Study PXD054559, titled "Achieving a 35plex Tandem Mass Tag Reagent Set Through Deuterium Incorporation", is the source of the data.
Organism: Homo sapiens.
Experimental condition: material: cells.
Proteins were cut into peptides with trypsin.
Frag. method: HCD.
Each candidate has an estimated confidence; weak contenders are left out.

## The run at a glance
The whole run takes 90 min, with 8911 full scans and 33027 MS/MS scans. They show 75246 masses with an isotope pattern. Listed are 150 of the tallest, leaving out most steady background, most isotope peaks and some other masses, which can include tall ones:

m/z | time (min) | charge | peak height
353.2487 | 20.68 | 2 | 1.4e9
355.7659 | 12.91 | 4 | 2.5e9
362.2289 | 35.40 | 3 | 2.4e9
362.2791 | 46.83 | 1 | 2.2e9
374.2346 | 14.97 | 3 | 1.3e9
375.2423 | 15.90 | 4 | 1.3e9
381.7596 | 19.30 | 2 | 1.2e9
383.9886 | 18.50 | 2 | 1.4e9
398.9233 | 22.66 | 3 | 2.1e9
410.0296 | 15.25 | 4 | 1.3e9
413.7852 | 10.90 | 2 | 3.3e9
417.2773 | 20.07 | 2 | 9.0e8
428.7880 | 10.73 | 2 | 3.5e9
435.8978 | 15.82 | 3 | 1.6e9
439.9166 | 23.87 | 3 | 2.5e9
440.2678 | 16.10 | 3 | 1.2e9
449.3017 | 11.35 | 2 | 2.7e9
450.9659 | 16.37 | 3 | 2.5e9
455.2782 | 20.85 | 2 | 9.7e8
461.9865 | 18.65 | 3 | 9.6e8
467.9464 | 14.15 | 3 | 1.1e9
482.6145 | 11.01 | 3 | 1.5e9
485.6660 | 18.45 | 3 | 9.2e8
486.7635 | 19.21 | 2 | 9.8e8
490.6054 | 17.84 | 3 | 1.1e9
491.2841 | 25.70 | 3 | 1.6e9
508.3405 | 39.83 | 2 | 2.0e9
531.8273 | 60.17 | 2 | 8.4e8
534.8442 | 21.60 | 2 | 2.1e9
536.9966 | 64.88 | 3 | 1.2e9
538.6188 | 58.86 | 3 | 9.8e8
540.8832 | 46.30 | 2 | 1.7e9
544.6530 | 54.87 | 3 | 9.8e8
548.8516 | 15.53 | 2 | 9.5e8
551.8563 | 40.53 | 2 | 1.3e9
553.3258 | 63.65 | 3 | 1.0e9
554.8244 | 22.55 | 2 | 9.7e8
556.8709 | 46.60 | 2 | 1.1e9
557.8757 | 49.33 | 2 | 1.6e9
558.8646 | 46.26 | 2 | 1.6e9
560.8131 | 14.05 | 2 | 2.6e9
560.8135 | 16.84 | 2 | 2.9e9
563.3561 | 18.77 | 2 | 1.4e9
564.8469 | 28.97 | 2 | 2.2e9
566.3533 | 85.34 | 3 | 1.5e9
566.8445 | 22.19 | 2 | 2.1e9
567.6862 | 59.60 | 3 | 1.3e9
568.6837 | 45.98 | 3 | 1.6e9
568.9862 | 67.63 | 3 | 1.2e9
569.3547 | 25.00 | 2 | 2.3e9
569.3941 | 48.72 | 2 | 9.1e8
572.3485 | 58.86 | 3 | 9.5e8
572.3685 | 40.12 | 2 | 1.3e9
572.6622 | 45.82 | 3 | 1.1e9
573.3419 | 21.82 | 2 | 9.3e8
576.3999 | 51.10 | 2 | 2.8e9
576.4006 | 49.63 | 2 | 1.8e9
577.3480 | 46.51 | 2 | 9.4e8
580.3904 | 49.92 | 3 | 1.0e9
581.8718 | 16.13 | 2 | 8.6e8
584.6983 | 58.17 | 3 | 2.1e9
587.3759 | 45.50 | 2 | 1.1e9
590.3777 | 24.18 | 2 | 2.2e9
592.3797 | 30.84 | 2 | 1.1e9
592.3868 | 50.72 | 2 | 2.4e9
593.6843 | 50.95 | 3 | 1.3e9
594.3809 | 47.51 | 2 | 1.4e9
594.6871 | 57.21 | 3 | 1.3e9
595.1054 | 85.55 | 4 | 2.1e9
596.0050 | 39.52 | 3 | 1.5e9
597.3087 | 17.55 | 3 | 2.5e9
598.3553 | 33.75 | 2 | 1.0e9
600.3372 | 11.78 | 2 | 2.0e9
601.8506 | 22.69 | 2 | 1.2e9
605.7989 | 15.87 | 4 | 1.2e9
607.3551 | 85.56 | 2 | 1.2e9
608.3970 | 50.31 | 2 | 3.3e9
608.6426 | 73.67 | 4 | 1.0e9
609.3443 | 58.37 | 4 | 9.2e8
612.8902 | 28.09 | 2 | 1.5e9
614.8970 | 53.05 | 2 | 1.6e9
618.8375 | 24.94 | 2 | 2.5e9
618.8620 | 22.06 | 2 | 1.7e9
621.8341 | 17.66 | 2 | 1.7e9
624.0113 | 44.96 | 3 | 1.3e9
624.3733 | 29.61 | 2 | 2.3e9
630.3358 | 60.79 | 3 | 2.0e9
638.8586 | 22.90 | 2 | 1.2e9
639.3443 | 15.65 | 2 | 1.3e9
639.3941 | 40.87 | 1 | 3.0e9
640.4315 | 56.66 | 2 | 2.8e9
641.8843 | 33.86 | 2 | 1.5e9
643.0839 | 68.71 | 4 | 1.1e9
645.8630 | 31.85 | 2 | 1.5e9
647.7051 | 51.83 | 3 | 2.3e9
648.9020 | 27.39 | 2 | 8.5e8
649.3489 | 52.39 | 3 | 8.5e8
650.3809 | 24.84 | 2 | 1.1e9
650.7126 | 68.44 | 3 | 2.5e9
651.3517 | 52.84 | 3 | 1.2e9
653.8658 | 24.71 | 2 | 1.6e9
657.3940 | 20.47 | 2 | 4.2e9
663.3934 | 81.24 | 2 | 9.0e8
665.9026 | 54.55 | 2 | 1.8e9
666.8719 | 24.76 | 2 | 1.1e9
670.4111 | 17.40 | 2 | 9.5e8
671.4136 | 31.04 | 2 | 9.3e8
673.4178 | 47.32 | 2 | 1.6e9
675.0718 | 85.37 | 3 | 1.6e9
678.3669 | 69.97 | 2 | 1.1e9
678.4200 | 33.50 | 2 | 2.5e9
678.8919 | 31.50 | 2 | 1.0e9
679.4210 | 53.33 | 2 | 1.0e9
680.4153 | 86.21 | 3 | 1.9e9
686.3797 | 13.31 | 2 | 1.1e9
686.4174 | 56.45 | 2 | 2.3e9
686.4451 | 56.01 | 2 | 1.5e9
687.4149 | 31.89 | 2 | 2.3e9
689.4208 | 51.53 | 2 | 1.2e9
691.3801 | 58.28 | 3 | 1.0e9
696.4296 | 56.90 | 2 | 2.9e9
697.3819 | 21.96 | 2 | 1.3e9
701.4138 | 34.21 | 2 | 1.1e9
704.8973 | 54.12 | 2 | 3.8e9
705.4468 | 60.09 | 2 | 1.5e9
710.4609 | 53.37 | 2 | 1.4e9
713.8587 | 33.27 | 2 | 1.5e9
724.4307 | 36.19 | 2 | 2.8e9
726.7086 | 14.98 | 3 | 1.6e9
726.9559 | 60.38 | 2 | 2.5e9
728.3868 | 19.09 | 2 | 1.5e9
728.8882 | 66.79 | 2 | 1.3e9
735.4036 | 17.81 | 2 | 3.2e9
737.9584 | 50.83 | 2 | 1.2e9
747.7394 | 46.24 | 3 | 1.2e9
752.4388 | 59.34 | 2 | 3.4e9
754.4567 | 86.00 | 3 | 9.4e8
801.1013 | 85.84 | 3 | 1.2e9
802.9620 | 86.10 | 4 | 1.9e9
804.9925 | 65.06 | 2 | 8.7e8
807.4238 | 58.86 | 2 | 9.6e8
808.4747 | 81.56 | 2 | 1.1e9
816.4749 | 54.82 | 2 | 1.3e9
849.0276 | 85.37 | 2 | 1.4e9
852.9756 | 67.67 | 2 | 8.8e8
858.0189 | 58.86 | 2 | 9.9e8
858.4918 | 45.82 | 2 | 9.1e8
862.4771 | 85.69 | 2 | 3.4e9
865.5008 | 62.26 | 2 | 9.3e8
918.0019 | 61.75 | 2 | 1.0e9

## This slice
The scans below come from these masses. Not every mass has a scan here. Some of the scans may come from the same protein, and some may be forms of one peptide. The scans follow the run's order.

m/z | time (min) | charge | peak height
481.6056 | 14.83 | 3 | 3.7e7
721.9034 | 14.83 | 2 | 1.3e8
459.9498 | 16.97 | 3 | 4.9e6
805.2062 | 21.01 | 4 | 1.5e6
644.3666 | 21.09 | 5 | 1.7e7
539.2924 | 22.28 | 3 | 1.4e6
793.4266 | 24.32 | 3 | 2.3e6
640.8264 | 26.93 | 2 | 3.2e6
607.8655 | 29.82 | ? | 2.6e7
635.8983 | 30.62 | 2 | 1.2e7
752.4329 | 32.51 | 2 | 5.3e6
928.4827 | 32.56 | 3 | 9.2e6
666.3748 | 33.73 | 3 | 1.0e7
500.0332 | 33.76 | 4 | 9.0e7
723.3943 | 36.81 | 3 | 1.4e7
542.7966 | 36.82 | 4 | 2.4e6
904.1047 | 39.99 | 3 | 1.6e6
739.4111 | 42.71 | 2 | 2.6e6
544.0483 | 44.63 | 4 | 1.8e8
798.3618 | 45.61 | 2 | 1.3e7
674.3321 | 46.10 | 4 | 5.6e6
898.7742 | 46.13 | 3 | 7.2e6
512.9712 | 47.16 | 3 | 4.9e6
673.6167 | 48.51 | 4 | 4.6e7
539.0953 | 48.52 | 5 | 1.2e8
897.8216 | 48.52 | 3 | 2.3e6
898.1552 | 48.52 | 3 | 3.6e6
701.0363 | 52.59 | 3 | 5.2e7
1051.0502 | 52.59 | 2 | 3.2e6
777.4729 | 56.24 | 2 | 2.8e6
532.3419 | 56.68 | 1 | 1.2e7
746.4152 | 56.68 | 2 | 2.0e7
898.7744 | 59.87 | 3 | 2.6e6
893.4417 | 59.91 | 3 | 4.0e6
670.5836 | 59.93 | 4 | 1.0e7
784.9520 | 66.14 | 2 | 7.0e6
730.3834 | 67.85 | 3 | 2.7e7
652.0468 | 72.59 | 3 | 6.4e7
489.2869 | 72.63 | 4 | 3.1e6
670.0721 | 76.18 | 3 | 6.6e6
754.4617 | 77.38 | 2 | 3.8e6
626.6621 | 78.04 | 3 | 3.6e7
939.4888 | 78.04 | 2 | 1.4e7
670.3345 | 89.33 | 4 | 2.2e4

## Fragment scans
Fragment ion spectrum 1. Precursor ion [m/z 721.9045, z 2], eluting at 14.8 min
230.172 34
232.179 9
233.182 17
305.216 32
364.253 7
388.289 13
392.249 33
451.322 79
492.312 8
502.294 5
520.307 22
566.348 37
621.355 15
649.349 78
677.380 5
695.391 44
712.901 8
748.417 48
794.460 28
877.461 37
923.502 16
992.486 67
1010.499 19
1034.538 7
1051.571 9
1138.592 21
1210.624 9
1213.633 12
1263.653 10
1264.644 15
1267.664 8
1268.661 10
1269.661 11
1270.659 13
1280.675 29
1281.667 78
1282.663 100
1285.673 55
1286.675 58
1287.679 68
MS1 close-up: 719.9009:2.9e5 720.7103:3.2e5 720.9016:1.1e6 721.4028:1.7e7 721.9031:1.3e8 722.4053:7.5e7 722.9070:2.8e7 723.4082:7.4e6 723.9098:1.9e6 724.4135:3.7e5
Rank 1: [TMTpro]-SQEVEDK[TMTpro], near certain
Source protein: Kinesin-1 heavy chain (KIF5B, P33176) (or a close relative)
Fragment assignments:
y1 +K[TMTpro]: 451.322
y2 +D: 566.348
y3 +E: 695.391
y4 +V: 794.460
y5 +E: 923.502
y6 +Q: 1051.571
b1 +[TMTpro]-S: 392.249
b2 +Q: 520.307
b3 +E: 649.349
b4 +V: 748.417
b5 +E: 877.461
b6 +D: 992.486
y3-H2O: 677.380
y6-NH3: 1034.538
b2-H2O: 502.294
a1: 364.253
a2: 492.312
a3: 621.355
parent-H2O(2+): 712.901
cleaved tag: 305.216

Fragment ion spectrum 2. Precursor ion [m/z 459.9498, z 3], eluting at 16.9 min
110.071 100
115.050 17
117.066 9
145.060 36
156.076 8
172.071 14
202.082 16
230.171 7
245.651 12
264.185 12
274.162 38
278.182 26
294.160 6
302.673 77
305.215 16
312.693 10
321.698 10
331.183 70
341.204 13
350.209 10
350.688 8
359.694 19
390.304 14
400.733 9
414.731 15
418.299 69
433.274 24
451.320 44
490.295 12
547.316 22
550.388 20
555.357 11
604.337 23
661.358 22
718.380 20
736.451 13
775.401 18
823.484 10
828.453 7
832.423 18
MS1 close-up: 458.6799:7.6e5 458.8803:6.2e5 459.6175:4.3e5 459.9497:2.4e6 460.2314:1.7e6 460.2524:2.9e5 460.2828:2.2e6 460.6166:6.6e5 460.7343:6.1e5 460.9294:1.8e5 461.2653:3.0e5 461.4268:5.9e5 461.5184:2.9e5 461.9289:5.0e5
Rank 1: [TMTpro]-LHSGEVK[TMTpro], near certain
Source protein: WD repeat and coiled-coil-containing protein (WDCP, Q9H6R7)
Fragment assignments:
y1 +K[TMTpro]: 451.320
y2 +V: 550.388
y4 +GE: 736.451
y5 +S: 823.484
b1 +[TMTpro]-L: 418.299
b2 +H: 555.357
b2(2+): 278.182
b3(2+) +S: 321.698
b4(2+) +G: 350.209
b5 +E: 828.453
b5(2+): 414.731
b3-H2O(2+): 312.693
b4-H2O(2+): 341.204
a1: 390.304
int SG-CO: 117.066
int SG: 145.060
imm. H: 110.071
cleaved tag: 305.215

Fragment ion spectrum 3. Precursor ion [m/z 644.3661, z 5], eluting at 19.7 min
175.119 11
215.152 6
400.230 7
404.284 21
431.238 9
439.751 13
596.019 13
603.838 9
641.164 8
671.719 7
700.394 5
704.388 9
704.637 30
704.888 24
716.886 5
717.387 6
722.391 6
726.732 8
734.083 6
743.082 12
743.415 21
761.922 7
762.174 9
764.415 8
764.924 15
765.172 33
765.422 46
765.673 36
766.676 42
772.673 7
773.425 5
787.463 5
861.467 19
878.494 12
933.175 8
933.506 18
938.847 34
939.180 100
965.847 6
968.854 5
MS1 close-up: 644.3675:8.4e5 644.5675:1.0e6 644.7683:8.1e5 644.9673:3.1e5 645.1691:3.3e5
Rank 1: [TMTpro]-VPASQPRPESK[TMTpro]PESQIPPQRPQR, very likely
Source protein: Ras GTPase-activating protein-binding protein 1 (G3BP1, Q13283)
Fragment assignments:
y1 +R: 175.119
y3 +PQ: 400.230
y7: 878.494
y7(2+): 439.751
y10(2+) +SQI: 603.838
y12(2+) +PE: 716.886
y16(3+): 726.732
y22(3+): 938.847
b1 +[TMTpro]-V: 404.284
b5: 787.463
b11(3+): 596.019
b14(3+) +PES: 700.394
b15(3+) +Q: 743.082
y6-NH3: 764.415
y7-NH3: 861.467
y7-NH3(2+): 431.238
y12(2+) 13C: 717.387
b15(3+) 13C: 743.415
y22(3+) 13C: 939.180

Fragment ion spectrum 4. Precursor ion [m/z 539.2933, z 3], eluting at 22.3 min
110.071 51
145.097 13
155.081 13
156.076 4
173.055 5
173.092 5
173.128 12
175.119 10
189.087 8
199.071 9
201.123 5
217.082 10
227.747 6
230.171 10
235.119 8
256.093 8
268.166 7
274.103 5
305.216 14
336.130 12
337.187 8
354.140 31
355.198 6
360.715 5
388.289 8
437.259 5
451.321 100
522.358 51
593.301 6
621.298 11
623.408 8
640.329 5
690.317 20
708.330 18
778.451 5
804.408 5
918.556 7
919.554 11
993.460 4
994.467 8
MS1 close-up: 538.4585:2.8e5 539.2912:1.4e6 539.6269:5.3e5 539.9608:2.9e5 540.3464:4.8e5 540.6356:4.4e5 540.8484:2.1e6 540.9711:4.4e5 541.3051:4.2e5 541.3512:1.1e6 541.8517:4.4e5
Rank 1: SEHPGLSIGDTAK[TMTpro], near certain
Source protein: High mobility group protein B2 (HMGB2, P26583)
Fragment assignments:
y1 +K[TMTpro]: 451.321
y2 +A: 522.358
y3 +T: 623.408
b2 +SE: 217.082
b3 +H: 354.140
b6 +PGL: 621.298
b7 +S: 708.330
b10 +IGD: 993.460
y4-H2O(2+): 360.715
b2-H2O: 199.071
b3-H2O: 336.130
b7-H2O: 690.317
a2: 189.087
a6: 593.301
int TA-CO: 145.097
int PG: 155.081
int GD: 173.055
int TA: 173.092
int LS-CO: 173.128
int LS: 201.123
int HP: 235.119
int GDT-H2O: 256.093
int PGL: 268.166
int GDT: 274.103
int PGLS: 355.198
imm. H: 110.071
cleaved tag: 305.216

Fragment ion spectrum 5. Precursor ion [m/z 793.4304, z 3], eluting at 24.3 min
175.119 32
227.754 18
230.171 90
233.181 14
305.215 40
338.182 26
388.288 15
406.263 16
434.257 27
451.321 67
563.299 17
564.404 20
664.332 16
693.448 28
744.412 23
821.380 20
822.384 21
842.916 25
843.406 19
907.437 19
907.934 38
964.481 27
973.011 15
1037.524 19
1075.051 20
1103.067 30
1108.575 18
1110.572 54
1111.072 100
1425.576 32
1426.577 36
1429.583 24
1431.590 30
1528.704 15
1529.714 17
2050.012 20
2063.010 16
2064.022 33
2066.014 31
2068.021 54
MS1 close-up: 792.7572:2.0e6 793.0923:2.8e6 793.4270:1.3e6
Rank 1: [TMTpro]-EEEEGK[TMTpro]EEDEIK[TMTpro] via the M+2 peak, near certain
Source protein: High mobility group nucleosome-binding domain-containing protein 5 (HMGN5, P82970)
Fragment assignments:
y1 +K[TMTpro]: 451.321
y2 +I: 564.404
y3 +E: 693.448
b1 +[TMTpro]-E: 434.257
b2 +E: 563.299
b4 +EE: 821.380
a1: 406.263
cleaved tag: 305.215
b4 13C: 822.384

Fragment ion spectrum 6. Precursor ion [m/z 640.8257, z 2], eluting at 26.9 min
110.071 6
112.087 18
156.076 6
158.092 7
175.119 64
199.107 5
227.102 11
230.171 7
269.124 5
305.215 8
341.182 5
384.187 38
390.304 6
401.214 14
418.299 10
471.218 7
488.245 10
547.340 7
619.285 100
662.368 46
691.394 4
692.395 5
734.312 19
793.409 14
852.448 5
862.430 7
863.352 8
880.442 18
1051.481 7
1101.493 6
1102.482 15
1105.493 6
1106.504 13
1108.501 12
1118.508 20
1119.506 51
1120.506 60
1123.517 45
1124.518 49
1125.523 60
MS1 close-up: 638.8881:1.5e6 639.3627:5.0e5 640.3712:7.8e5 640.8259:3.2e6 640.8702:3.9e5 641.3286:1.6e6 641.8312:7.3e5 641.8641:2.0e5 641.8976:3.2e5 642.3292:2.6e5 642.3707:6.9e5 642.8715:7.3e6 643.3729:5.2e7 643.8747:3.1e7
Rank 1: [TMTpro]-LEDMSPER, very likely
Source protein: Cadherin EGF LAG seven-pass G-type receptor 2 (CELSR2, Q9HCU4)
Fragment assignments:
y1 +R: 175.119
y3 +PE: 401.214
y4 +S: 488.245
y5 +M: 619.285
y6 +D: 734.312
y7 +E: 863.352
b1 +[TMTpro]-L: 418.299
b2 +E: 547.340
b3 +D: 662.368
b4 +M: 793.409
b5 +S: 880.442
y1-NH3: 158.092
y3-NH3: 384.187
y4-NH3: 471.218
b5-H2O: 862.430
a1: 390.304
a5: 852.448
int PE-CO: 199.107
int PE: 227.102
imm. R-NH3: 112.087
cleaved tag: 305.215

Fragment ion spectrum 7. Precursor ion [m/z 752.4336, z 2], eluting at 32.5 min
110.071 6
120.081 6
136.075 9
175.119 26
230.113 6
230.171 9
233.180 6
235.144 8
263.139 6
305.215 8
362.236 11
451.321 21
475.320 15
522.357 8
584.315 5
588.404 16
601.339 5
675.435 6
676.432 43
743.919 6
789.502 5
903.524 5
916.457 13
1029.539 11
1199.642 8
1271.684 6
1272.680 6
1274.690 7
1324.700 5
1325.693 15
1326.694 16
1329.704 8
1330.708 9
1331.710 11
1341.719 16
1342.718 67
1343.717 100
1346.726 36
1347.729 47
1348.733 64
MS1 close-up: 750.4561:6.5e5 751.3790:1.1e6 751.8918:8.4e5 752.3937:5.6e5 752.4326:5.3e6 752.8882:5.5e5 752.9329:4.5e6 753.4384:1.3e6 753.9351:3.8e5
Rank 1: [TMTpro]-GLLSNNNQALR, near certain
Source protein: Ras GTPase-activating protein-binding protein 1 (G3BP1, Q13283)
Fragment assignments:
y1 +R: 175.119
y5: 601.339
y8 +SNN: 916.457
y9 +L: 1029.539
b1 +[TMTpro]-G: 362.236
b2 +L: 475.320
b3 +L: 588.404
b4 +S: 675.435
b6 +NN: 903.524
y5-NH3: 584.315
b9-NH3: 1199.642
parent-NH3(2+): 743.919
cleaved tag: 305.215

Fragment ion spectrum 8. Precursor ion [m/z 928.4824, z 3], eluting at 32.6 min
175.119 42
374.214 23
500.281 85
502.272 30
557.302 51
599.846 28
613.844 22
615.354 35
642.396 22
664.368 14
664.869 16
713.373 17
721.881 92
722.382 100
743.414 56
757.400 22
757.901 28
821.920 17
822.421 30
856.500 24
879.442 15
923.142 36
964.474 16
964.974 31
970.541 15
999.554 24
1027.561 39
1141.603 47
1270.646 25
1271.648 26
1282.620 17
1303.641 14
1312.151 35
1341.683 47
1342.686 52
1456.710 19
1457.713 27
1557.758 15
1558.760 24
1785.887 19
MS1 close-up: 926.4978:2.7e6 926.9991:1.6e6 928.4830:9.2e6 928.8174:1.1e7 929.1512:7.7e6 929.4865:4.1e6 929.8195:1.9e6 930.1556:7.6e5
Rank 1: [TMTpro]-RPTPQDNLTDAENGNIQLQAQR, near certain
Source protein: E3 ubiquitin-protein ligase NEDD4 (NEDD4, P46934)
Fragment assignments:
y1 +R: 175.119
y3 +AQ: 374.214
y4 +Q: 502.272
y5 +L: 615.354
y6 +Q: 743.414
y7 +I: 856.500
y8 +N: 970.541
y9 +G: 1027.561
y10 +N: 1141.603
y11 +E: 1270.646
y12 +A: 1341.683
y13 +D: 1456.710
y14 +T: 1557.758
b6: 999.554
b6(2+): 500.281
b7(2+) +N: 557.302
b8(2+) +L: 613.844
b9(2+) +T: 664.368
b10(2+) +D: 721.881
b11(2+) +A: 757.400
b12(2+) +E: 821.920
b15(2+) +NGN: 964.474
b10-NH3(2+): 713.373
b9(2+) 13C: 664.869
b10(2+) 13C: 722.382
b11(2+) 13C: 757.901
b12(2+) 13C: 822.421
b15(2+) 13C: 964.974
y11 13C: 1271.648
y12 13C: 1342.686
y13 13C: 1457.713
y14 13C: 1558.760

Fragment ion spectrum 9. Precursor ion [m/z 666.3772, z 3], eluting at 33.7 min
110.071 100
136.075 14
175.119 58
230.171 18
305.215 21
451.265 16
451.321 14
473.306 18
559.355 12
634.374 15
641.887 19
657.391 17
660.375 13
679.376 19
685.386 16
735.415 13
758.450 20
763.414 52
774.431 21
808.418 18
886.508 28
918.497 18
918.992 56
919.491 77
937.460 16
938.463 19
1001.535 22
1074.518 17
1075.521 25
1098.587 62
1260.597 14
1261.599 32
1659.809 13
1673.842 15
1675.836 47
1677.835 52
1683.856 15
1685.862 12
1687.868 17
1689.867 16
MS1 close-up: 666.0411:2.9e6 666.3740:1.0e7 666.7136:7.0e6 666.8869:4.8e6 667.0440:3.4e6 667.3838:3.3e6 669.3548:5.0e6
Rank 1: [TMTpro]-K[TMTpro]WHEEVEIYR, near certain
Source protein: Apolipoprotein A-I (APOA1, P15497, Bos taurus), a common contaminant
Fragment assignments:
y1 +R: 175.119
y3 +IY: 451.265
y5 +VE: 679.376
y6 +E: 808.418
y7 +E: 937.460
y8 +H: 1074.518
y9 +W: 1260.597
parent-H2O(3+): 660.375
imm. H: 110.071
imm. Y: 136.075
cleaved tag: 305.215
y7 13C: 938.463

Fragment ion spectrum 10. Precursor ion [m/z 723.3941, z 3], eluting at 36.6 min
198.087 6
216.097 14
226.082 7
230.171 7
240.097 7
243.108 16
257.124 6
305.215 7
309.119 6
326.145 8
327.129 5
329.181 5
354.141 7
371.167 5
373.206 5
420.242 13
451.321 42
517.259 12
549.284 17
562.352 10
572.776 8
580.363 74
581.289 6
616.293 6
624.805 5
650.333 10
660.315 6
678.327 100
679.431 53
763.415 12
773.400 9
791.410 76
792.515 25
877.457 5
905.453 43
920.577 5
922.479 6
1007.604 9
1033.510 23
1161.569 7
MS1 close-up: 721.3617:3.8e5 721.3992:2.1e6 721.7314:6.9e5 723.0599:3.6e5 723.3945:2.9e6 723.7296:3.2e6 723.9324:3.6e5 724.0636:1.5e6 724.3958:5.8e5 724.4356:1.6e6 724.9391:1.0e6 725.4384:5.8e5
Rank 1: [TMTpro]-DEEINQQSQLVEK[TMTpro], near certain
Source protein: Kinesin-1 heavy chain (KIF5B, P33176)
Fragment assignments:
y1 +K[TMTpro]: 451.321
y2 +E: 580.363
y3 +V: 679.431
y4 +L: 792.515
y5 +Q: 920.577
y6 +S: 1007.604
b1 +[TMTpro]-D: 420.242
b2 +E: 549.284
b3 +E: 678.327
b4 +I: 791.410
b5 +N: 905.453
b6 +Q: 1033.510
b7 +Q: 1161.569
y2-H2O: 562.352
b3-H2O: 660.315
b4-H2O: 773.400
a3: 650.333
a4: 763.415
a5: 877.457
int QS-H2O: 198.087
int QS: 216.097
int NQ: 243.108
int QQ: 257.124
int SQL: 329.181
int NQQ: 371.167
cleaved tag: 305.215

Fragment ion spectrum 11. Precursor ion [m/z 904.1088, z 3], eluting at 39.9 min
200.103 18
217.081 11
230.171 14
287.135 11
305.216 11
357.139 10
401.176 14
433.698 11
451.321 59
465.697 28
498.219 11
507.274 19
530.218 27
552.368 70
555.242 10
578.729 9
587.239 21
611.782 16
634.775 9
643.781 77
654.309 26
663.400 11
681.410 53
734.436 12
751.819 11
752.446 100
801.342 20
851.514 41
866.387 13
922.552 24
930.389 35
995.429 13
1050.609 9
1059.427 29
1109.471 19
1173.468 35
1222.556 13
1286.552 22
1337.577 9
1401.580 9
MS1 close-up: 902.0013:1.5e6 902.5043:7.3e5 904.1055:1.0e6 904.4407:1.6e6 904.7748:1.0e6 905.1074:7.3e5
Rank 1: [TMTpro]-SDM[Oxidation]M[Oxidation]EENIDTSAQAVAETK[TMTpro], near certain
Source protein: High mobility group nucleosome-binding domain-containing protein 5 (HMGN5, P82970)
Fragment assignments:
y1 +K[TMTpro]: 451.321
y2 +T: 552.368
y3 +E: 681.410
y4 +A: 752.446
y5 +V: 851.514
y6 +A: 922.552
y7 +Q: 1050.609
b2 +[TMTpro]-SD: 507.274
b3 +M[Oxidation]: 654.309
b4 +M[Oxidation]: 801.342
b5 +E: 930.389
b6 +E: 1059.427
b7 +N: 1173.468
b8 +I: 1286.552
b9 +D: 1401.580
y3-H2O: 663.400
y4-H2O: 734.436
b5-CH4SO: 866.387
b6-CH4SO: 995.429
b7-CH4SO: 1109.471
b8-CH4SO: 1222.556
b9-CH4SO: 1337.577
int AQ: 200.103
int DT: 217.081
int SAQ: 287.135
cleaved tag: 305.216

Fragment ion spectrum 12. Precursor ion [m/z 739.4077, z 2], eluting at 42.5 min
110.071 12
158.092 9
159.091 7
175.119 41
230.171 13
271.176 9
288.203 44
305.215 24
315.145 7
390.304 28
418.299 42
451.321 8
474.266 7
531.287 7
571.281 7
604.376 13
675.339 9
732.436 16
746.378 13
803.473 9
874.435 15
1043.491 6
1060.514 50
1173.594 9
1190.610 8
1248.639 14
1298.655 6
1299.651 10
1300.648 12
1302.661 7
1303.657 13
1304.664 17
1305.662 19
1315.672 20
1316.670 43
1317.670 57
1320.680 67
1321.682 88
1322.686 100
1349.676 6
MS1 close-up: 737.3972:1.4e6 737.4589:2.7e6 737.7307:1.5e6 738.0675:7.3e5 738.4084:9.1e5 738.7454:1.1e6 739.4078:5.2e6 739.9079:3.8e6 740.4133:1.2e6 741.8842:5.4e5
Rank 1: [TMTpro]-IWQASNGELR, near certain
Source protein: Proteasomal ATPase-associated factor 1 (PAAF1, Q9BRP4)
Fragment assignments:
y1 +R: 175.119
y2 +L: 288.203
y4 +GE: 474.266
y6 +SN: 675.339
y7 +A: 746.378
y8 +Q: 874.435
y9 +W: 1060.514
b1 +[TMTpro]-I: 418.299
b2 +W: 604.376
b3 +Q: 732.436
b4 +A: 803.473
b8: 1190.610
y1-NH3: 158.092
y2-NH3: 271.176
y5-NH3: 571.281
y9-NH3: 1043.491
b8-NH3: 1173.594
a1: 390.304
imm. W: 159.091
cleaved tag: 305.215

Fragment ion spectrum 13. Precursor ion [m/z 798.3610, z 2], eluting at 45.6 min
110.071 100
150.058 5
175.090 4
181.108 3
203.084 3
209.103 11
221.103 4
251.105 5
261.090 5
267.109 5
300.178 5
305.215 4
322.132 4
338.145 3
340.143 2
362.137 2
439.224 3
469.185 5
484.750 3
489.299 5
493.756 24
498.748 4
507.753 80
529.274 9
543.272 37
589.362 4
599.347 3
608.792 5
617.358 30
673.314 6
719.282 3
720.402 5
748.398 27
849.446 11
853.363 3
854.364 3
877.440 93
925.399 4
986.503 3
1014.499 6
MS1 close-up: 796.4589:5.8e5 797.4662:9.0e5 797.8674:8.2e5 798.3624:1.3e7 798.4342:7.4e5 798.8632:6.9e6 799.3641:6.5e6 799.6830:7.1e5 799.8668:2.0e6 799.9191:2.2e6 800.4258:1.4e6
Rank 1: no peptide assigned

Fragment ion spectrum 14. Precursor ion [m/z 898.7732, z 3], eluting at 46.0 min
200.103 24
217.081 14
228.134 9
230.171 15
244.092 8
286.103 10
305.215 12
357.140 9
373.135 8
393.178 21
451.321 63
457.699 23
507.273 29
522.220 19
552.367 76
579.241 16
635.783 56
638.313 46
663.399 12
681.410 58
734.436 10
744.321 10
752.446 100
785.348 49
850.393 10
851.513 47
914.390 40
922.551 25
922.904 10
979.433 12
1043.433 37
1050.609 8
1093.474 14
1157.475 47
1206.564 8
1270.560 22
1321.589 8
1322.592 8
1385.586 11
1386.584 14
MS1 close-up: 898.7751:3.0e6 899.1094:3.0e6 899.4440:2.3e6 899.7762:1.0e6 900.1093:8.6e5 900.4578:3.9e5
Relative to scan 11, the neutral mass is about 16.01 Da lighter. The peaks in common include that scan's b2, y1, y2, y3, y4, y5, y6 and y7. Moved by the same mass: that scan's b3 to 638.313, b4 to 785.348, b5 to 914.390, b6 to 1043.433, b7 to 1157.475.
Rank 1: [TMTpro]-SDMM[Oxidation]EENIDTSAQAVAETK[TMTpro], near certain
Source protein: High mobility group nucleosome-binding domain-containing protein 5 (HMGN5, P82970)
Fragment assignments:
y1 +K[TMTpro]: 451.321
y2 +T: 552.367
y3 +E: 681.410
y4 +A: 752.446
y5 +V: 851.513
y6 +A: 922.551
y7 +Q: 1050.609
b2 +[TMTpro]-SD: 507.273
b3 +M: 638.313
b4 +M[Oxidation]: 785.348
b5 +E: 914.390
b6 +E: 1043.433
b7 +N: 1157.475
b8 +I: 1270.560
b9 +D: 1385.586
y3-H2O: 663.399
y4-H2O: 734.436
b5-CH4SO: 850.393
b6-CH4SO: 979.433
b7-CH4SO: 1093.474
b8-CH4SO: 1206.564
b9-CH4SO: 1321.589
int AQ: 200.103
int DT: 217.081
int NI: 228.134
int EN: 244.092
int EEN: 373.135
cleaved tag: 305.215
b9-CH4SO 13C: 1322.592
b9 13C: 1386.584

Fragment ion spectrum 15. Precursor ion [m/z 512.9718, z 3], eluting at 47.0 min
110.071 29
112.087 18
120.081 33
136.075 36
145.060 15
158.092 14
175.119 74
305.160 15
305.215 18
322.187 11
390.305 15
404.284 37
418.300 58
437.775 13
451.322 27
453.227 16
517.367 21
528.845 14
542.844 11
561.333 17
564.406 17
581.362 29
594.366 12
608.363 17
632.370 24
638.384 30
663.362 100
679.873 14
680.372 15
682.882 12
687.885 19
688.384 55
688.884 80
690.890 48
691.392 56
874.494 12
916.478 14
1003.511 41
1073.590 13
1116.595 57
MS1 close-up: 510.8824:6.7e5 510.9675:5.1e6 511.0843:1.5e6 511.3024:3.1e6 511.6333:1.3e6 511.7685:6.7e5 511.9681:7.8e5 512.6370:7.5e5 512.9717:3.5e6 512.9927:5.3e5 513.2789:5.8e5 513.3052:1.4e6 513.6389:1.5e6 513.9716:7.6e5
Rank 1: [TMTpro]-VLSNRPIMFR, near certain
Source protein: Ras GTPase-activating protein-binding protein 1 (G3BP1, Q13283)
Fragment assignments:
y1 +R: 175.119
y2 +F: 322.187
y3 +M: 453.227
y5 +PI: 663.362
b1 +[TMTpro]-V: 404.284
b2 +L: 517.367
b5(2+) +SNR: 437.775
b7(2+) +PI: 542.844
b8(2+) +M: 608.363
y1-NH3: 158.092
y2-NH3: 305.160
y7-NH3: 916.478
y8-NH3: 1003.511
y9-NH3: 1116.595
imm. R-NH3: 112.087
imm. F: 120.081
cleaved tag: 305.215

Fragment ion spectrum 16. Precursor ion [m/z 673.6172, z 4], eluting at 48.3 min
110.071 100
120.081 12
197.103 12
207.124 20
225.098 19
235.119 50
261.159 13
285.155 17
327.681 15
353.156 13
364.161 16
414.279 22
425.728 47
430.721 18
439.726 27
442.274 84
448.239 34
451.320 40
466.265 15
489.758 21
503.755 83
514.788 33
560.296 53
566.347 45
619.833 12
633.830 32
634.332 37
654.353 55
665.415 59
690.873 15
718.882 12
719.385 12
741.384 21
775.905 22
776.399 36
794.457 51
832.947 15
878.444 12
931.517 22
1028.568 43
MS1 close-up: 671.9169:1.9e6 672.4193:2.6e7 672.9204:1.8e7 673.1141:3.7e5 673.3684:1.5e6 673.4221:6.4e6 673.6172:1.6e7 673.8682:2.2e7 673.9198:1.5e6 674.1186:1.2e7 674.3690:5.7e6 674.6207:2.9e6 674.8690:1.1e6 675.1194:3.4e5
Rank 1: [TMTpro]-HPDSHQLFIGNLPHEVDK[TMTpro], near certain
Source protein: Ras GTPase-activating protein-binding protein 1 (G3BP1, Q13283)
Fragment assignments:
y1 +K[TMTpro]: 451.320
y2 +D: 566.347
y3 +V: 665.415
y4 +E: 794.457
y5 +H: 931.517
y5(2+): 466.265
y6 +P: 1028.568
y6(2+): 514.788
b1 +[TMTpro]-H: 442.274
b3 +PD: 654.353
b3(2+): 327.681
b4 +S: 741.384
b5 +H: 878.444
b5(2+): 439.726
b6(2+) +Q: 503.755
b7(2+) +L: 560.296
b8(2+) +F: 633.830
b10(2+) +IG: 718.882
b11(2+) +N: 775.905
y8-NH3(2+): 619.833
b2-H2O(2+): 261.159
b5-H2O(2+): 430.721
a1: 414.279
int SH-CO: 197.103
int PH-CO: 207.124
int SH: 225.098
int PH: 235.119
int IGN: 285.155
int SHQ: 353.156
int PHE: 364.161
imm. H: 110.071
imm. F: 120.081
b8(2+) 13C: 634.332
b10(2+) 13C: 719.385

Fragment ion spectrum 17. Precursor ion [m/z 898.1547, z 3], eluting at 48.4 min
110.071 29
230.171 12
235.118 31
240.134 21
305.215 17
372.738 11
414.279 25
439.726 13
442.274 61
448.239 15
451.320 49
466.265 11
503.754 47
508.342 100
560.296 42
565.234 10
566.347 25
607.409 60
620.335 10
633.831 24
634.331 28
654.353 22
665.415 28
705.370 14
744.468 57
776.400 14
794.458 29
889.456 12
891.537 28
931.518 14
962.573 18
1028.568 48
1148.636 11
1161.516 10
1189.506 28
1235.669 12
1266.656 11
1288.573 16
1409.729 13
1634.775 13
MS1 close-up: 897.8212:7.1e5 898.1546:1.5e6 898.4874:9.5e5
Rank 1: [TMTpro]-HPDSHQLFIGNLPHEVDK[TMTpro] via the M+1 peak, likely; alternatively [TMTpro]-HPDSHQLFIGN[Deamidated]LPHEVDK[TMTpro], long shot
The extra dalton could be deamidation or an isotope peak.
Source protein: Ras GTPase-activating protein-binding protein 1 (G3BP1, Q13283)
Fragment assignments (best match):
y1 +K[TMTpro]: 451.320
y2 +D: 566.347
y3 +V: 665.415
y4 +E: 794.458
y5 +H: 931.518
y5(2+): 466.265
y6 +P: 1028.568
b1 +[TMTpro]-H: 442.274
b3 +PD: 654.353
b5(2+) +SH: 439.726
b6(2+) +Q: 503.754
b7(2+) +L: 560.296
b8 +F: 1266.656
b8(2+): 633.831
a1: 414.279
int PH: 235.118
int PDSHQ: 565.234
imm. H: 110.071
cleaved tag: 305.215
b8(2+) 13C: 634.331

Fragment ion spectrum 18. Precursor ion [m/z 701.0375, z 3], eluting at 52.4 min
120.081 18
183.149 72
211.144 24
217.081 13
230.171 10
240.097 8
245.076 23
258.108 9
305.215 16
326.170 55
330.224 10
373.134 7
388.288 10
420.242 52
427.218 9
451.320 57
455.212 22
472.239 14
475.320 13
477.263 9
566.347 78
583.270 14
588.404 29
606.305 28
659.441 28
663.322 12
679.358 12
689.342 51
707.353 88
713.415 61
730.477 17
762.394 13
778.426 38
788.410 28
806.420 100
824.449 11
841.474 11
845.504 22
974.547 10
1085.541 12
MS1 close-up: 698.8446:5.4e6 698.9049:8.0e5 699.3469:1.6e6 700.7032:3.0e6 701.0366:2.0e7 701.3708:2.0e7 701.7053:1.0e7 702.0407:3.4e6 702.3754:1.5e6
Rank 1: [TMTpro]-N[Deamidated]GETVPIDEQFDK[TMTpro], near certain
Source protein: Kinesin-1 heavy chain (KIF5B, P33176)
Fragment assignments:
y1 +K[TMTpro]: 451.320
y2 +D: 566.347
y3 +F: 713.415
y4 +Q: 841.474
y6 +DE: 1085.541
b1 +[TMTpro]-N[Deamidated]: 420.242
b2 +G: 477.263
b3 +E: 606.305
b4 +T: 707.353
b5 +V: 806.420
y4-NH3: 824.449
b4-H2O: 689.342
b5-H2O: 788.410
a4: 679.358
a5: 778.426
int PI-CO: 183.149
int PI: 211.144
int DE-CO: 217.081
int EQ-H2O: 240.097
int DE: 245.076
int EQ: 258.108
int PID: 326.170
int DEQ: 373.134
int ETVP: 427.218
int PIDE: 455.212
int PIDEQ: 583.270
imm. F: 120.081
cleaved tag: 305.215

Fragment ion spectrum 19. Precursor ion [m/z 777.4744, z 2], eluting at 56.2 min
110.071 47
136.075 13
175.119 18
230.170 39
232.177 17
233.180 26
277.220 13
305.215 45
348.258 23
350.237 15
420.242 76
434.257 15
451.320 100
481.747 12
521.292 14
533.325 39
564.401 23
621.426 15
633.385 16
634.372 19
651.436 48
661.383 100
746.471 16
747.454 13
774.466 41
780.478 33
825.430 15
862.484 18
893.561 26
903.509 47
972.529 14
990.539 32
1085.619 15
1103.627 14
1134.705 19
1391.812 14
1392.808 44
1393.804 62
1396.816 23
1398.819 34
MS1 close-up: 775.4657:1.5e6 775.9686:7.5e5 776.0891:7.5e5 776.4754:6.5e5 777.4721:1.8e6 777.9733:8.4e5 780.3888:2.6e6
Rank 1: [TMTpro]-DLQIESLK[TMTpro], near certain
Source protein: Huntingtin-interacting protein 1-related protein (HIP1R, O75146)
Fragment assignments:
y1 +K[TMTpro]: 451.320
y2 +L: 564.401
y3 +S: 651.436
y4 +E: 780.478
y5 +I: 893.561
y7 +LQ: 1134.705
b1 +[TMTpro]-D: 420.242
b2 +L: 533.325
b3 +Q: 661.383
b4 +I: 774.466
b5 +E: 903.509
b6 +S: 990.539
b7 +L: 1103.627
b6-H2O: 972.529
b7-H2O: 1085.619
a3: 633.385
a4: 746.471
cleaved tag: 305.215

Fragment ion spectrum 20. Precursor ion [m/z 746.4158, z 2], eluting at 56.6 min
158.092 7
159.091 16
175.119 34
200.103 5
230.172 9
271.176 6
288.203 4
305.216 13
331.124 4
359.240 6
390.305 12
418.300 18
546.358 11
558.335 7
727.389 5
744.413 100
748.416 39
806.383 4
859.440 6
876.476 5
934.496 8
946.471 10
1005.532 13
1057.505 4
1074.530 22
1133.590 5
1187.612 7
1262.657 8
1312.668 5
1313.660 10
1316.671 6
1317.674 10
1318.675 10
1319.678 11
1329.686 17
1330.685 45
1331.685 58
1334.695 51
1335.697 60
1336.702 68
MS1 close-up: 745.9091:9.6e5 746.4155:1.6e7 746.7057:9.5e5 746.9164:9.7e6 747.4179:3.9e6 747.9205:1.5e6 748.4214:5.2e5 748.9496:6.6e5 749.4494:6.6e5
Rank 1: [TMTpro]-IQSDWAQALR, near certain
Source protein: Proteasomal ATPase-associated factor 1 (PAAF1, Q9BRP4)
Fragment assignments:
y1 +R: 175.119
y2 +L: 288.203
y3 +A: 359.240
y5 +AQ: 558.335
y6 +W: 744.413
y7 +D: 859.440
y8 +S: 946.471
y9 +Q: 1074.530
b1 +[TMTpro]-I: 418.300
b2 +Q: 546.358
b4 +SD: 748.416
b5 +W: 934.496
b6 +A: 1005.532
b7 +Q: 1133.590
y1-NH3: 158.092
y2-NH3: 271.176
y6-NH3: 727.389
y9-NH3: 1057.505
a1: 390.305
int AQ: 200.103
int QSD: 331.124
imm. W: 159.091
cleaved tag: 305.216

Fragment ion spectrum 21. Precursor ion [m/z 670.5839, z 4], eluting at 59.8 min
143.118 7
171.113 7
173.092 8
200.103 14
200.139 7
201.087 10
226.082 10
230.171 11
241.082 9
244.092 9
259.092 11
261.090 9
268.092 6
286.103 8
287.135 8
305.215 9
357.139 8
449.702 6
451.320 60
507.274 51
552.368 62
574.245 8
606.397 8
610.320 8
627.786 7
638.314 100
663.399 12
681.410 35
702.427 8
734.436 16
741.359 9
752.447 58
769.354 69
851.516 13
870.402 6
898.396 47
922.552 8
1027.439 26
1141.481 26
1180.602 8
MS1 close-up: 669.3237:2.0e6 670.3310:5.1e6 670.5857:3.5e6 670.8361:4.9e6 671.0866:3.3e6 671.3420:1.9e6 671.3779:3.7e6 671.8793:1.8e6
Rank 1: [TMTpro]-SDMMEENIDTSAQAVAETK[TMTpro] via the M+1 peak, near certain
Source protein: High mobility group nucleosome-binding domain-containing protein 5 (HMGN5, P82970)
Fragment assignments:
y1 +K[TMTpro]: 451.320
y2 +T: 552.368
y3 +E: 681.410
y4 +A: 752.447
y5 +V: 851.516
y6 +A: 922.552
b2 +[TMTpro]-SD: 507.274
b3 +M: 638.314
b4 +M: 769.354
b5 +E: 898.396
b6 +E: 1027.439
b7 +N: 1141.481
y3-H2O: 663.399
y4-H2O: 734.436
a3: 610.320
a4: 741.359
a5: 870.402
int AV-CO: 143.118
int AV: 171.113
int AE-CO: 173.092
int AQ: 200.103
int AE: 201.087
int EN-H2O: 226.082
int EE-H2O: 241.082
int EN: 244.092
int EE: 259.092
int ME: 261.090
int SAQ: 287.135
cleaved tag: 305.215

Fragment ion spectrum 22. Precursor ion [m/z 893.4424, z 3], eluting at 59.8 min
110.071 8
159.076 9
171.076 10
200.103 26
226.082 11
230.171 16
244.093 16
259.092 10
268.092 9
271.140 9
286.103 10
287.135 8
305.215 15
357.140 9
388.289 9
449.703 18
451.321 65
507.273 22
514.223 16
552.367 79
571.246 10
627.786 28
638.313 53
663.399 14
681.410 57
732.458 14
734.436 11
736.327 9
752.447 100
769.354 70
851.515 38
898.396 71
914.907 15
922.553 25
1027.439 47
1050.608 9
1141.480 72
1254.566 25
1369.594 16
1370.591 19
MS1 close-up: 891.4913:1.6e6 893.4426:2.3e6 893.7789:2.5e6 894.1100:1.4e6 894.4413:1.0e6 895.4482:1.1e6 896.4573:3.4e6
Against scan 14, the neutral mass is about 15.99 Da lighter. Shared peaks include scan 14's b3, y1, y2, y3, y4, y5, y6 and y7. Moved by the same mass: that scan's b4 to 769.354, b5 to 898.396, b6 to 1027.439, b7 to 1141.480, b8 to 1254.566.
Rank 1: [TMTpro]-SDMMEENIDTSAQAVAETK[TMTpro], near certain
Source protein: High mobility group nucleosome-binding domain-containing protein 5 (HMGN5, P82970)
Fragment assignments:
y1 +K[TMTpro]: 451.321
y2 +T: 552.367
y3 +E: 681.410
y4 +A: 752.447
y5 +V: 851.515
y6 +A: 922.553
y7 +Q: 1050.608
b2 +[TMTpro]-SD: 507.273
b3 +M: 638.313
b4 +M: 769.354
b5 +E: 898.396
b6 +E: 1027.439
b7 +N: 1141.480
b8 +I: 1254.566
b9 +D: 1369.594
y3-H2O: 663.399
y4-H2O: 734.436
int SA: 159.076
int AQ: 200.103
int EN-H2O: 226.082
int EN: 244.093
int EE: 259.092
int AQA: 271.140
int SAQ: 287.135
cleaved tag: 305.215
b9 13C: 1370.591

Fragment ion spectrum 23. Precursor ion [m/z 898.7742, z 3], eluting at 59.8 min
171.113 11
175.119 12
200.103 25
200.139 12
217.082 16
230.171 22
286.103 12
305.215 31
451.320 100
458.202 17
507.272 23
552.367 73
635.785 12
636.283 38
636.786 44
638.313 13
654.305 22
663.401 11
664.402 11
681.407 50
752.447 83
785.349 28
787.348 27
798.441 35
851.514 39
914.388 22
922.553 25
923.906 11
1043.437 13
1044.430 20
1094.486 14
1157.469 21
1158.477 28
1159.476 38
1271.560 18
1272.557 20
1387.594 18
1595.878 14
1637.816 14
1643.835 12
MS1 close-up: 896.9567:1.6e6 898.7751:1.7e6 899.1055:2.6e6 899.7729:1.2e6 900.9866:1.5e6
Same precursor as scan 14, but 14 min later. Shared peaks include that scan's b6, b7, y1, y2, y3, y4, y5 and y6.
Rank 1: [TMTpro]-SDMM[Oxidation]EENIDTSAQAVAETK[TMTpro], likely; alternatively [TMTpro]-SDM[Oxidation]MEENIDTSAQAVAETK[TMTpro], long shot
The doubt is over which residue is modified.
Source protein: High mobility group nucleosome-binding domain-containing protein 5 (HMGN5, P82970)
Fragment assignments (best match):
y1 +K[TMTpro]: 451.320
y2 +T: 552.367
y3 +E: 681.407
y4 +A: 752.447
y5 +V: 851.514
y6 +A: 922.553
b2 +[TMTpro]-SD: 507.272
b3 +M: 638.313
b4 +M[Oxidation]: 785.349
b5 +E: 914.388
b6 +E: 1043.437
b7 +N: 1157.469
y3-H2O: 663.401
int AV: 171.113
int AQ: 200.103
int DT: 217.082
cleaved tag: 305.215
b7 13C: 1158.477
b7 13C2: 1159.476

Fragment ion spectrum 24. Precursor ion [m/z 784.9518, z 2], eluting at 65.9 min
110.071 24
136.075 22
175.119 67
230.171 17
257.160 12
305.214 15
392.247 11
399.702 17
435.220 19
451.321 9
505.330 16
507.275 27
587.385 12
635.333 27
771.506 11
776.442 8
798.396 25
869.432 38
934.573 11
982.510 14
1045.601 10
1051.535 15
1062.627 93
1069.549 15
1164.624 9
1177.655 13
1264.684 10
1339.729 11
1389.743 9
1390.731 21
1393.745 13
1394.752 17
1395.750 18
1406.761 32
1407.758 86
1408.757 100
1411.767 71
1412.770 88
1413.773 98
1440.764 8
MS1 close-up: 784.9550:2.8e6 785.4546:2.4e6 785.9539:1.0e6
Rank 1: [TMTpro]-SDQYAISLIVR, near certain
Source protein: WD repeat and coiled-coil-containing protein (WDCP, Q9H6R7)
Fragment assignments:
y1 +R: 175.119
y5: 587.385
y7 +AI: 771.506
y8 +Y: 934.573
y9 +Q: 1062.627
y10 +D: 1177.655
b1 +[TMTpro]-S: 392.247
b2 +D: 507.275
b3 +Q: 635.333
b4 +Y: 798.396
b5 +A: 869.432
b6 +I: 982.510
b7 +S: 1069.549
y2-NH3: 257.160
y9-NH3: 1045.601
b7-H2O: 1051.535
b8-H2O: 1164.624
parent-NH3(2+): 776.442
imm. Y: 136.075
cleaved tag: 305.214

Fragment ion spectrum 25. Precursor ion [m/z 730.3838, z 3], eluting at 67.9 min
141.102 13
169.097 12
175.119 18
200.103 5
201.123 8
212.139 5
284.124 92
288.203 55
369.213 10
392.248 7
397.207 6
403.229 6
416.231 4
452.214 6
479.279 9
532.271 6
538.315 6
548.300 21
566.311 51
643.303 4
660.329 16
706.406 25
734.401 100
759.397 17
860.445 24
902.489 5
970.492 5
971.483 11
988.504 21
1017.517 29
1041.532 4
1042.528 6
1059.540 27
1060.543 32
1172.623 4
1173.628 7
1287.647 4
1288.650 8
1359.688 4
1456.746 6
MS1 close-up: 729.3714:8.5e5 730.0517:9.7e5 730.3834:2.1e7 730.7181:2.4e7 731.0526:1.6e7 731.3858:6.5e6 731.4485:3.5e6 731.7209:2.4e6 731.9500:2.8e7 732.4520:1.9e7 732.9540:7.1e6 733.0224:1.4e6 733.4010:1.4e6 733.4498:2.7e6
Rank 1: [TMTpro]-SSSPAPADIAQTVQEDLR, near certain
Source protein: Ras GTPase-activating protein-binding protein 1 (G3BP1, Q13283)
Fragment assignments:
y1 +R: 175.119
y2 +L: 288.203
y3 +D: 403.229
y4 +E: 532.271
y5 +Q: 660.329
y6 +V: 759.397
y7 +T: 860.445
y8 +Q: 988.504
y9 +A: 1059.540
y10 +I: 1172.623
y11 +D: 1287.647
b1 +[TMTpro]-S: 392.248
b2 +S: 479.279
b3 +S: 566.311
b5 +PA: 734.401
b7 +PA: 902.489
b8 +D: 1017.517
y5-NH3: 643.303
y8-H2O: 970.492
y8-NH3: 971.483
y9-H2O: 1041.532
b3-H2O: 548.300
a3: 538.315
a5: 706.406
int PA-CO: 141.102
int PA: 169.097
int AQ: 200.103
int TV: 201.123
int PAD: 284.124
int PADI: 397.207
int PAPAD: 452.214
y9 13C: 1060.543

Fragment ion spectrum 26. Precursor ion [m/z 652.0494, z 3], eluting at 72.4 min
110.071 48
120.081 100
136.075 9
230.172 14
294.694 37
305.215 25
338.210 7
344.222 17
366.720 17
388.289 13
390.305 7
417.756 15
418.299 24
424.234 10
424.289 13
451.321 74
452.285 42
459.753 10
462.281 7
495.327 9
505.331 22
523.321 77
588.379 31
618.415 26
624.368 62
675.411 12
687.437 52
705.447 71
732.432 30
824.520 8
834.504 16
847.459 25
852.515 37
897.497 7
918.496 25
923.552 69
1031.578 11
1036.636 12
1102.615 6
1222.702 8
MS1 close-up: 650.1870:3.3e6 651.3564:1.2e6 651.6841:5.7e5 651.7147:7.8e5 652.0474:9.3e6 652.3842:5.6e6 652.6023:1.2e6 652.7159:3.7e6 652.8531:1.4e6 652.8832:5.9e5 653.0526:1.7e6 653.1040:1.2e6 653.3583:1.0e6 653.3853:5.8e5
Rank 1: [TMTpro]-LSLSFALADGSHK[TMTpro], near certain
Source protein: 2',5'-phosphodiesterase 12 (PDE12, Q6L8Q7)
Fragment assignments:
y1 +K[TMTpro]: 451.321
y2 +H: 588.379
y2(2+): 294.694
y3 +S: 675.411
y3(2+): 338.210
y4 +G: 732.432
y4(2+): 366.720
y5 +D: 847.459
y5(2+): 424.234
y6 +A: 918.496
y6(2+): 459.753
y7 +L: 1031.578
y8 +A: 1102.615
b1 +[TMTpro]-L: 418.299
b2 +S: 505.331
b3 +L: 618.415
b4 +S: 705.447
b5 +F: 852.515
b6 +A: 923.552
b7 +L: 1036.636
b9 +AD: 1222.702
b4-H2O: 687.437
b5-H2O: 834.504
a1: 390.305
a5: 824.520
imm. H: 110.071
imm. F: 120.081
cleaved tag: 305.215

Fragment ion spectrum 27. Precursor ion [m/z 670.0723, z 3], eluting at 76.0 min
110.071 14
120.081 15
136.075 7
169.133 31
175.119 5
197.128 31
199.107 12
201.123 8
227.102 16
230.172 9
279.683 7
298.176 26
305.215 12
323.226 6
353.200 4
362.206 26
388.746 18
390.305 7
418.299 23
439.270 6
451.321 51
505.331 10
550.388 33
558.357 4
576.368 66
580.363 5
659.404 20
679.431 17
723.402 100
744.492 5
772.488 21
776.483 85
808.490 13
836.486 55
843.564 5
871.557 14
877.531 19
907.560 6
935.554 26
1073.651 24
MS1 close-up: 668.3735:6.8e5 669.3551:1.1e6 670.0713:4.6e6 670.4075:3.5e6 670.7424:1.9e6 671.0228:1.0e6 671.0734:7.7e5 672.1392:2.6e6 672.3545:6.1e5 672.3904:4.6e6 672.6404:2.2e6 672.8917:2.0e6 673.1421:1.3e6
Rank 1: [TMTpro]-LSAM[Oxidation]LVPVTPEVK[TMTpro], near certain
Source protein: High mobility group nucleosome-binding domain-containing protein 5 (HMGN5, P82970)
Fragment assignments:
y1 +K[TMTpro]: 451.321
y2 +V: 550.388
y3 +E: 679.431
y4 +P: 776.483
y4(2+): 388.746
y5 +T: 877.531
y5(2+): 439.270
y7 +PV: 1073.651
b1 +[TMTpro]-L: 418.299
b2 +S: 505.331
b3 +A: 576.368
b4 +M[Oxidation]: 723.402
b5 +L: 836.486
b6 +V: 935.554
b3-H2O: 558.357
b4-CH4SO: 659.404
b5-CH4SO: 772.488
b6-CH4SO: 871.557
a1: 390.305
a5: 808.490
a6: 907.560
int VP-CO: 169.133
int VP: 197.128
int TP: 199.107
int VT: 201.123
int PE: 227.102
int PVT: 298.176
cleaved tag: 305.215

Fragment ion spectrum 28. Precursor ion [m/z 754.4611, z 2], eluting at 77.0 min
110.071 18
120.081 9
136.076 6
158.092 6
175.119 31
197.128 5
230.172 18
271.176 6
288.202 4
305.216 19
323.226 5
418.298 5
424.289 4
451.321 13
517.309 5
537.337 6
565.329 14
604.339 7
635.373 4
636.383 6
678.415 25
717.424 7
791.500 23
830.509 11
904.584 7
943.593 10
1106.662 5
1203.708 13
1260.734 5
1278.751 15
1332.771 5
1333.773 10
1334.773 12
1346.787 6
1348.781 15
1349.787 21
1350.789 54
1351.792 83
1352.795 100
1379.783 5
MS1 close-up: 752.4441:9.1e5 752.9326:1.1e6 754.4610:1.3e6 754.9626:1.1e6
Rank 1: [TMTpro]-PYLLISTQIR, near certain
Source protein: GTP cyclohydrolase 1 feedback regulatory protein (GCHFR, P30047)
Fragment assignments:
y1 +R: 175.119
y2 +I: 288.202
y4 +TQ: 517.309
y5 +S: 604.339
y6 +I: 717.424
y7 +L: 830.509
y8 +L: 943.593
y9 +Y: 1106.662
b2 +[TMTpro]-PY: 565.329
b3 +L: 678.415
b4 +L: 791.500
b5 +I: 904.584
y1-NH3: 158.092
y2-NH3: 271.176
a2: 537.337
imm. Y: 136.076
cleaved tag: 305.216

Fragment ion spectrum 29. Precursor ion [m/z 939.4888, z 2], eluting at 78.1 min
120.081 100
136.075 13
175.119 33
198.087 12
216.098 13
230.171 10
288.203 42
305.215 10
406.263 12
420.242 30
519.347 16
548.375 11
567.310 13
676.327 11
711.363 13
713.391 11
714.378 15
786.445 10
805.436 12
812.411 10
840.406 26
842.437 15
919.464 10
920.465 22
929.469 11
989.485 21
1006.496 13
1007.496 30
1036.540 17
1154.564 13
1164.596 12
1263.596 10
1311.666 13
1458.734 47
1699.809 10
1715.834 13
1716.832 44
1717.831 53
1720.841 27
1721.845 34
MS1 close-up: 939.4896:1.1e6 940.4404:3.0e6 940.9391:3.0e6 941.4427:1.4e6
Rank 1: [TMTpro]-DFFQSYGNVVELR, near certain
Source protein: Ras GTPase-activating protein-binding protein 1 (G3BP1, Q13283)
Fragment assignments:
y1 +R: 175.119
y2 +L: 288.203
y7: 786.445
y9 +SY: 1036.540
y10 +Q: 1164.596
y11 +F: 1311.666
y12 +F: 1458.734
b1 +[TMTpro]-D: 420.242
b2 +F: 567.310
b3 +F: 714.378
b4 +Q: 842.437
b5 +S: 929.469
b8 +YGN: 1263.596
int QS-H2O: 198.087
int QS: 216.098
imm. F: 120.081
imm. Y: 136.075
cleaved tag: 305.215

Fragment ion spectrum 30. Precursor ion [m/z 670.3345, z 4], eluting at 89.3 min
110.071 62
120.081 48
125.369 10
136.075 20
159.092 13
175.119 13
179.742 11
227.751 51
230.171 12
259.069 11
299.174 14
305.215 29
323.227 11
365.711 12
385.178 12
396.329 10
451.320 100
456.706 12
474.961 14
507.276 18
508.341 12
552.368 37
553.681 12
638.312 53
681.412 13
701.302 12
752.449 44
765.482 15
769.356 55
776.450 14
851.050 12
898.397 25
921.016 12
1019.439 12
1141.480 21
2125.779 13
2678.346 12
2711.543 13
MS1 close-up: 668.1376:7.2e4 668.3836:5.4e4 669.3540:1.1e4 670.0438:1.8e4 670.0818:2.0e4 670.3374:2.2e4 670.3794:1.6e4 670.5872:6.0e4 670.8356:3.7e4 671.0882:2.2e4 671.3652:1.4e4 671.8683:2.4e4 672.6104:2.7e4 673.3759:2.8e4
The same neutral mass as scan 22, at another charge, but 30 min later. Recurring here: that scan's b3, b4, b5, b7, y1, y2, y3 and y4.
Rank 1: [TMTpro]-SDMMEENIDTSAQAVAETK[TMTpro], near certain
Source protein: High mobility group nucleosome-binding domain-containing protein 5 (HMGN5, P82970)
Fragment assignments:
y1 +K[TMTpro]: 451.320
y2 +T: 552.368
y3 +E: 681.412
y4 +A: 752.449
b2 +[TMTpro]-SD: 507.276
b3 +M: 638.312
b4 +M: 769.356
b5 +E: 898.397
b7 +EN: 1141.480
int QAV: 299.174
cleaved tag: 305.215

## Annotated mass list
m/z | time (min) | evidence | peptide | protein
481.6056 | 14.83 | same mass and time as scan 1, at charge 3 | [TMTpro]-SQEVEDK[TMTpro] | KIF5B (or a close relative)
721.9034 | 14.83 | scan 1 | [TMTpro]-SQEVEDK[TMTpro] | KIF5B (or a close relative)
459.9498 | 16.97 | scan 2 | [TMTpro]-LHSGEVK[TMTpro] | WDCP
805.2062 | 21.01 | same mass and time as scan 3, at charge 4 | [TMTpro]-VPASQPRPESK[TMTpro]PESQIPPQRPQR | G3BP1
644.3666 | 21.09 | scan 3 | [TMTpro]-VPASQPRPESK[TMTpro]PESQIPPQRPQR | G3BP1
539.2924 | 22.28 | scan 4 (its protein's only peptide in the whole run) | SEHPGLSIGDTAK[TMTpro] | HMGB2 (rests on one peptide)
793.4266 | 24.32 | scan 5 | [TMTpro]-EEEEGK[TMTpro]EEDEIK[TMTpro] via the M+2 peak | HMGN5
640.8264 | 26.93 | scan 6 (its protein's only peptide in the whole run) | [TMTpro]-LEDMSPER | CELSR2 (rests on one peptide)
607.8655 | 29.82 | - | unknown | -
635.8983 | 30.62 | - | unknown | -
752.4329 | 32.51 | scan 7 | [TMTpro]-GLLSNNNQALR | G3BP1
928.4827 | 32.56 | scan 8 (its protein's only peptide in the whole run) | [TMTpro]-RPTPQDNLTDAENGNIQLQAQR | NEDD4 (rests on one peptide)
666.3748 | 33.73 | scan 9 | [TMTpro]-K[TMTpro]WHEEVEIYR | APOA1 of Bos taurus, a contaminant
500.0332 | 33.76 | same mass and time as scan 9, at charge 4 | [TMTpro]-K[TMTpro]WHEEVEIYR | APOA1 of Bos taurus, a contaminant
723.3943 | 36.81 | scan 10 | [TMTpro]-DEEINQQSQLVEK[TMTpro] | KIF5B
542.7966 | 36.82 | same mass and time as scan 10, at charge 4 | [TMTpro]-DEEINQQSQLVEK[TMTpro] | KIF5B
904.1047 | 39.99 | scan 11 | [TMTpro]-SDM[Oxidation]M[Oxidation]EENIDTSAQAVAETK[TMTpro] | HMGN5
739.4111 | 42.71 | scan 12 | [TMTpro]-IWQASNGELR | PAAF1
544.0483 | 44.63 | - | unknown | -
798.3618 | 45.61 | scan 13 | unknown | -
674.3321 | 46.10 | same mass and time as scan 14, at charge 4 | [TMTpro]-SDMM[Oxidation]EENIDTSAQAVAETK[TMTpro] | HMGN5
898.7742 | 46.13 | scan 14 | [TMTpro]-SDMM[Oxidation]EENIDTSAQAVAETK[TMTpro] | HMGN5
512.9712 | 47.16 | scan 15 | [TMTpro]-VLSNRPIMFR | G3BP1
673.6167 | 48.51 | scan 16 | [TMTpro]-HPDSHQLFIGNLPHEVDK[TMTpro] | G3BP1
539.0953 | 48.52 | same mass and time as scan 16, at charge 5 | [TMTpro]-HPDSHQLFIGNLPHEVDK[TMTpro] | G3BP1
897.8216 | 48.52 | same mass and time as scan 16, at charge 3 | [TMTpro]-HPDSHQLFIGNLPHEVDK[TMTpro] | G3BP1
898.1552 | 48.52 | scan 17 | [TMTpro]-HPDSHQLFIGNLPHEVDK[TMTpro] via the M+1 peak (uncertain) | G3BP1
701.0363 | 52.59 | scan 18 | [TMTpro]-N[Deamidated]GETVPIDEQFDK[TMTpro] | KIF5B
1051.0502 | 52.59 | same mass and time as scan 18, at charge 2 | [TMTpro]-N[Deamidated]GETVPIDEQFDK[TMTpro] | KIF5B
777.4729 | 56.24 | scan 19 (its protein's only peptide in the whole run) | [TMTpro]-DLQIESLK[TMTpro] | HIP1R (rests on one peptide)
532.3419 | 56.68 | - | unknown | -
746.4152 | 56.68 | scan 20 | [TMTpro]-IQSDWAQALR | PAAF1
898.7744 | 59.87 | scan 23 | [TMTpro]-SDMM[Oxidation]EENIDTSAQAVAETK[TMTpro] (site uncertain) | HMGN5
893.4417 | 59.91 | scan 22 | [TMTpro]-SDMMEENIDTSAQAVAETK[TMTpro] | HMGN5
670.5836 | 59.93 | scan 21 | [TMTpro]-SDMMEENIDTSAQAVAETK[TMTpro] via the M+1 peak | HMGN5
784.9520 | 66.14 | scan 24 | [TMTpro]-SDQYAISLIVR | WDCP
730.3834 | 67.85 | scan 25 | [TMTpro]-SSSPAPADIAQTVQEDLR | G3BP1
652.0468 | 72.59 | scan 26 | [TMTpro]-LSLSFALADGSHK[TMTpro] | PDE12
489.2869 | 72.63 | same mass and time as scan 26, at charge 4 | [TMTpro]-LSLSFALADGSHK[TMTpro] | PDE12
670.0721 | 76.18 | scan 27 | [TMTpro]-LSAM[Oxidation]LVPVTPEVK[TMTpro] | HMGN5
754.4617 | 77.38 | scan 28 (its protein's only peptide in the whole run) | [TMTpro]-PYLLISTQIR | GCHFR (rests on one peptide)
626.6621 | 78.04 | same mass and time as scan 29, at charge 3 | [TMTpro]-DFFQSYGNVVELR | G3BP1
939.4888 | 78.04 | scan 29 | [TMTpro]-DFFQSYGNVVELR | G3BP1
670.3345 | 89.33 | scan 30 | [TMTpro]-SDMMEENIDTSAQAVAETK[TMTpro] | HMGN5

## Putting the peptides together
- Scans 1, 10 and 18: 3 peptides of Kinesin-1 heavy chain (KIF5B, P33176). These scans cover residues 370-382, 436-448 and 506-512 of its 963 residues. 1 of the peptides could also come from a close relative.
- Scans 2 and 24: 2 peptides of WD repeat and coiled-coil-containing protein (WDCP, Q9H6R7). These scans cover residues 41-47 and 419-429 of its 721 residues.
- Scans 3, 7, 15, 16, 17, 25 and 29: 6 peptides of Ras GTPase-activating protein-binding protein 1 (G3BP1, Q13283). These scans cover residues 96-106, 230-247, 277-299, 336-353, 358-370 and 394-403 of its 466 residues.
- Scans 5, 11, 14, 21, 22, 23, 27 and 30: 3 peptides of High mobility group nucleosome-binding domain-containing protein 5 (HMGN5, P82970). These scans cover residues 23-35, 49-67 and 258-269 of its 282 residues.
- Scans 12 and 20: 2 peptides of Proteasomal ATPase-associated factor 1 (PAAF1, Q9BRP4). These scans cover residues 7-16 and 118-127 of its 392 residues.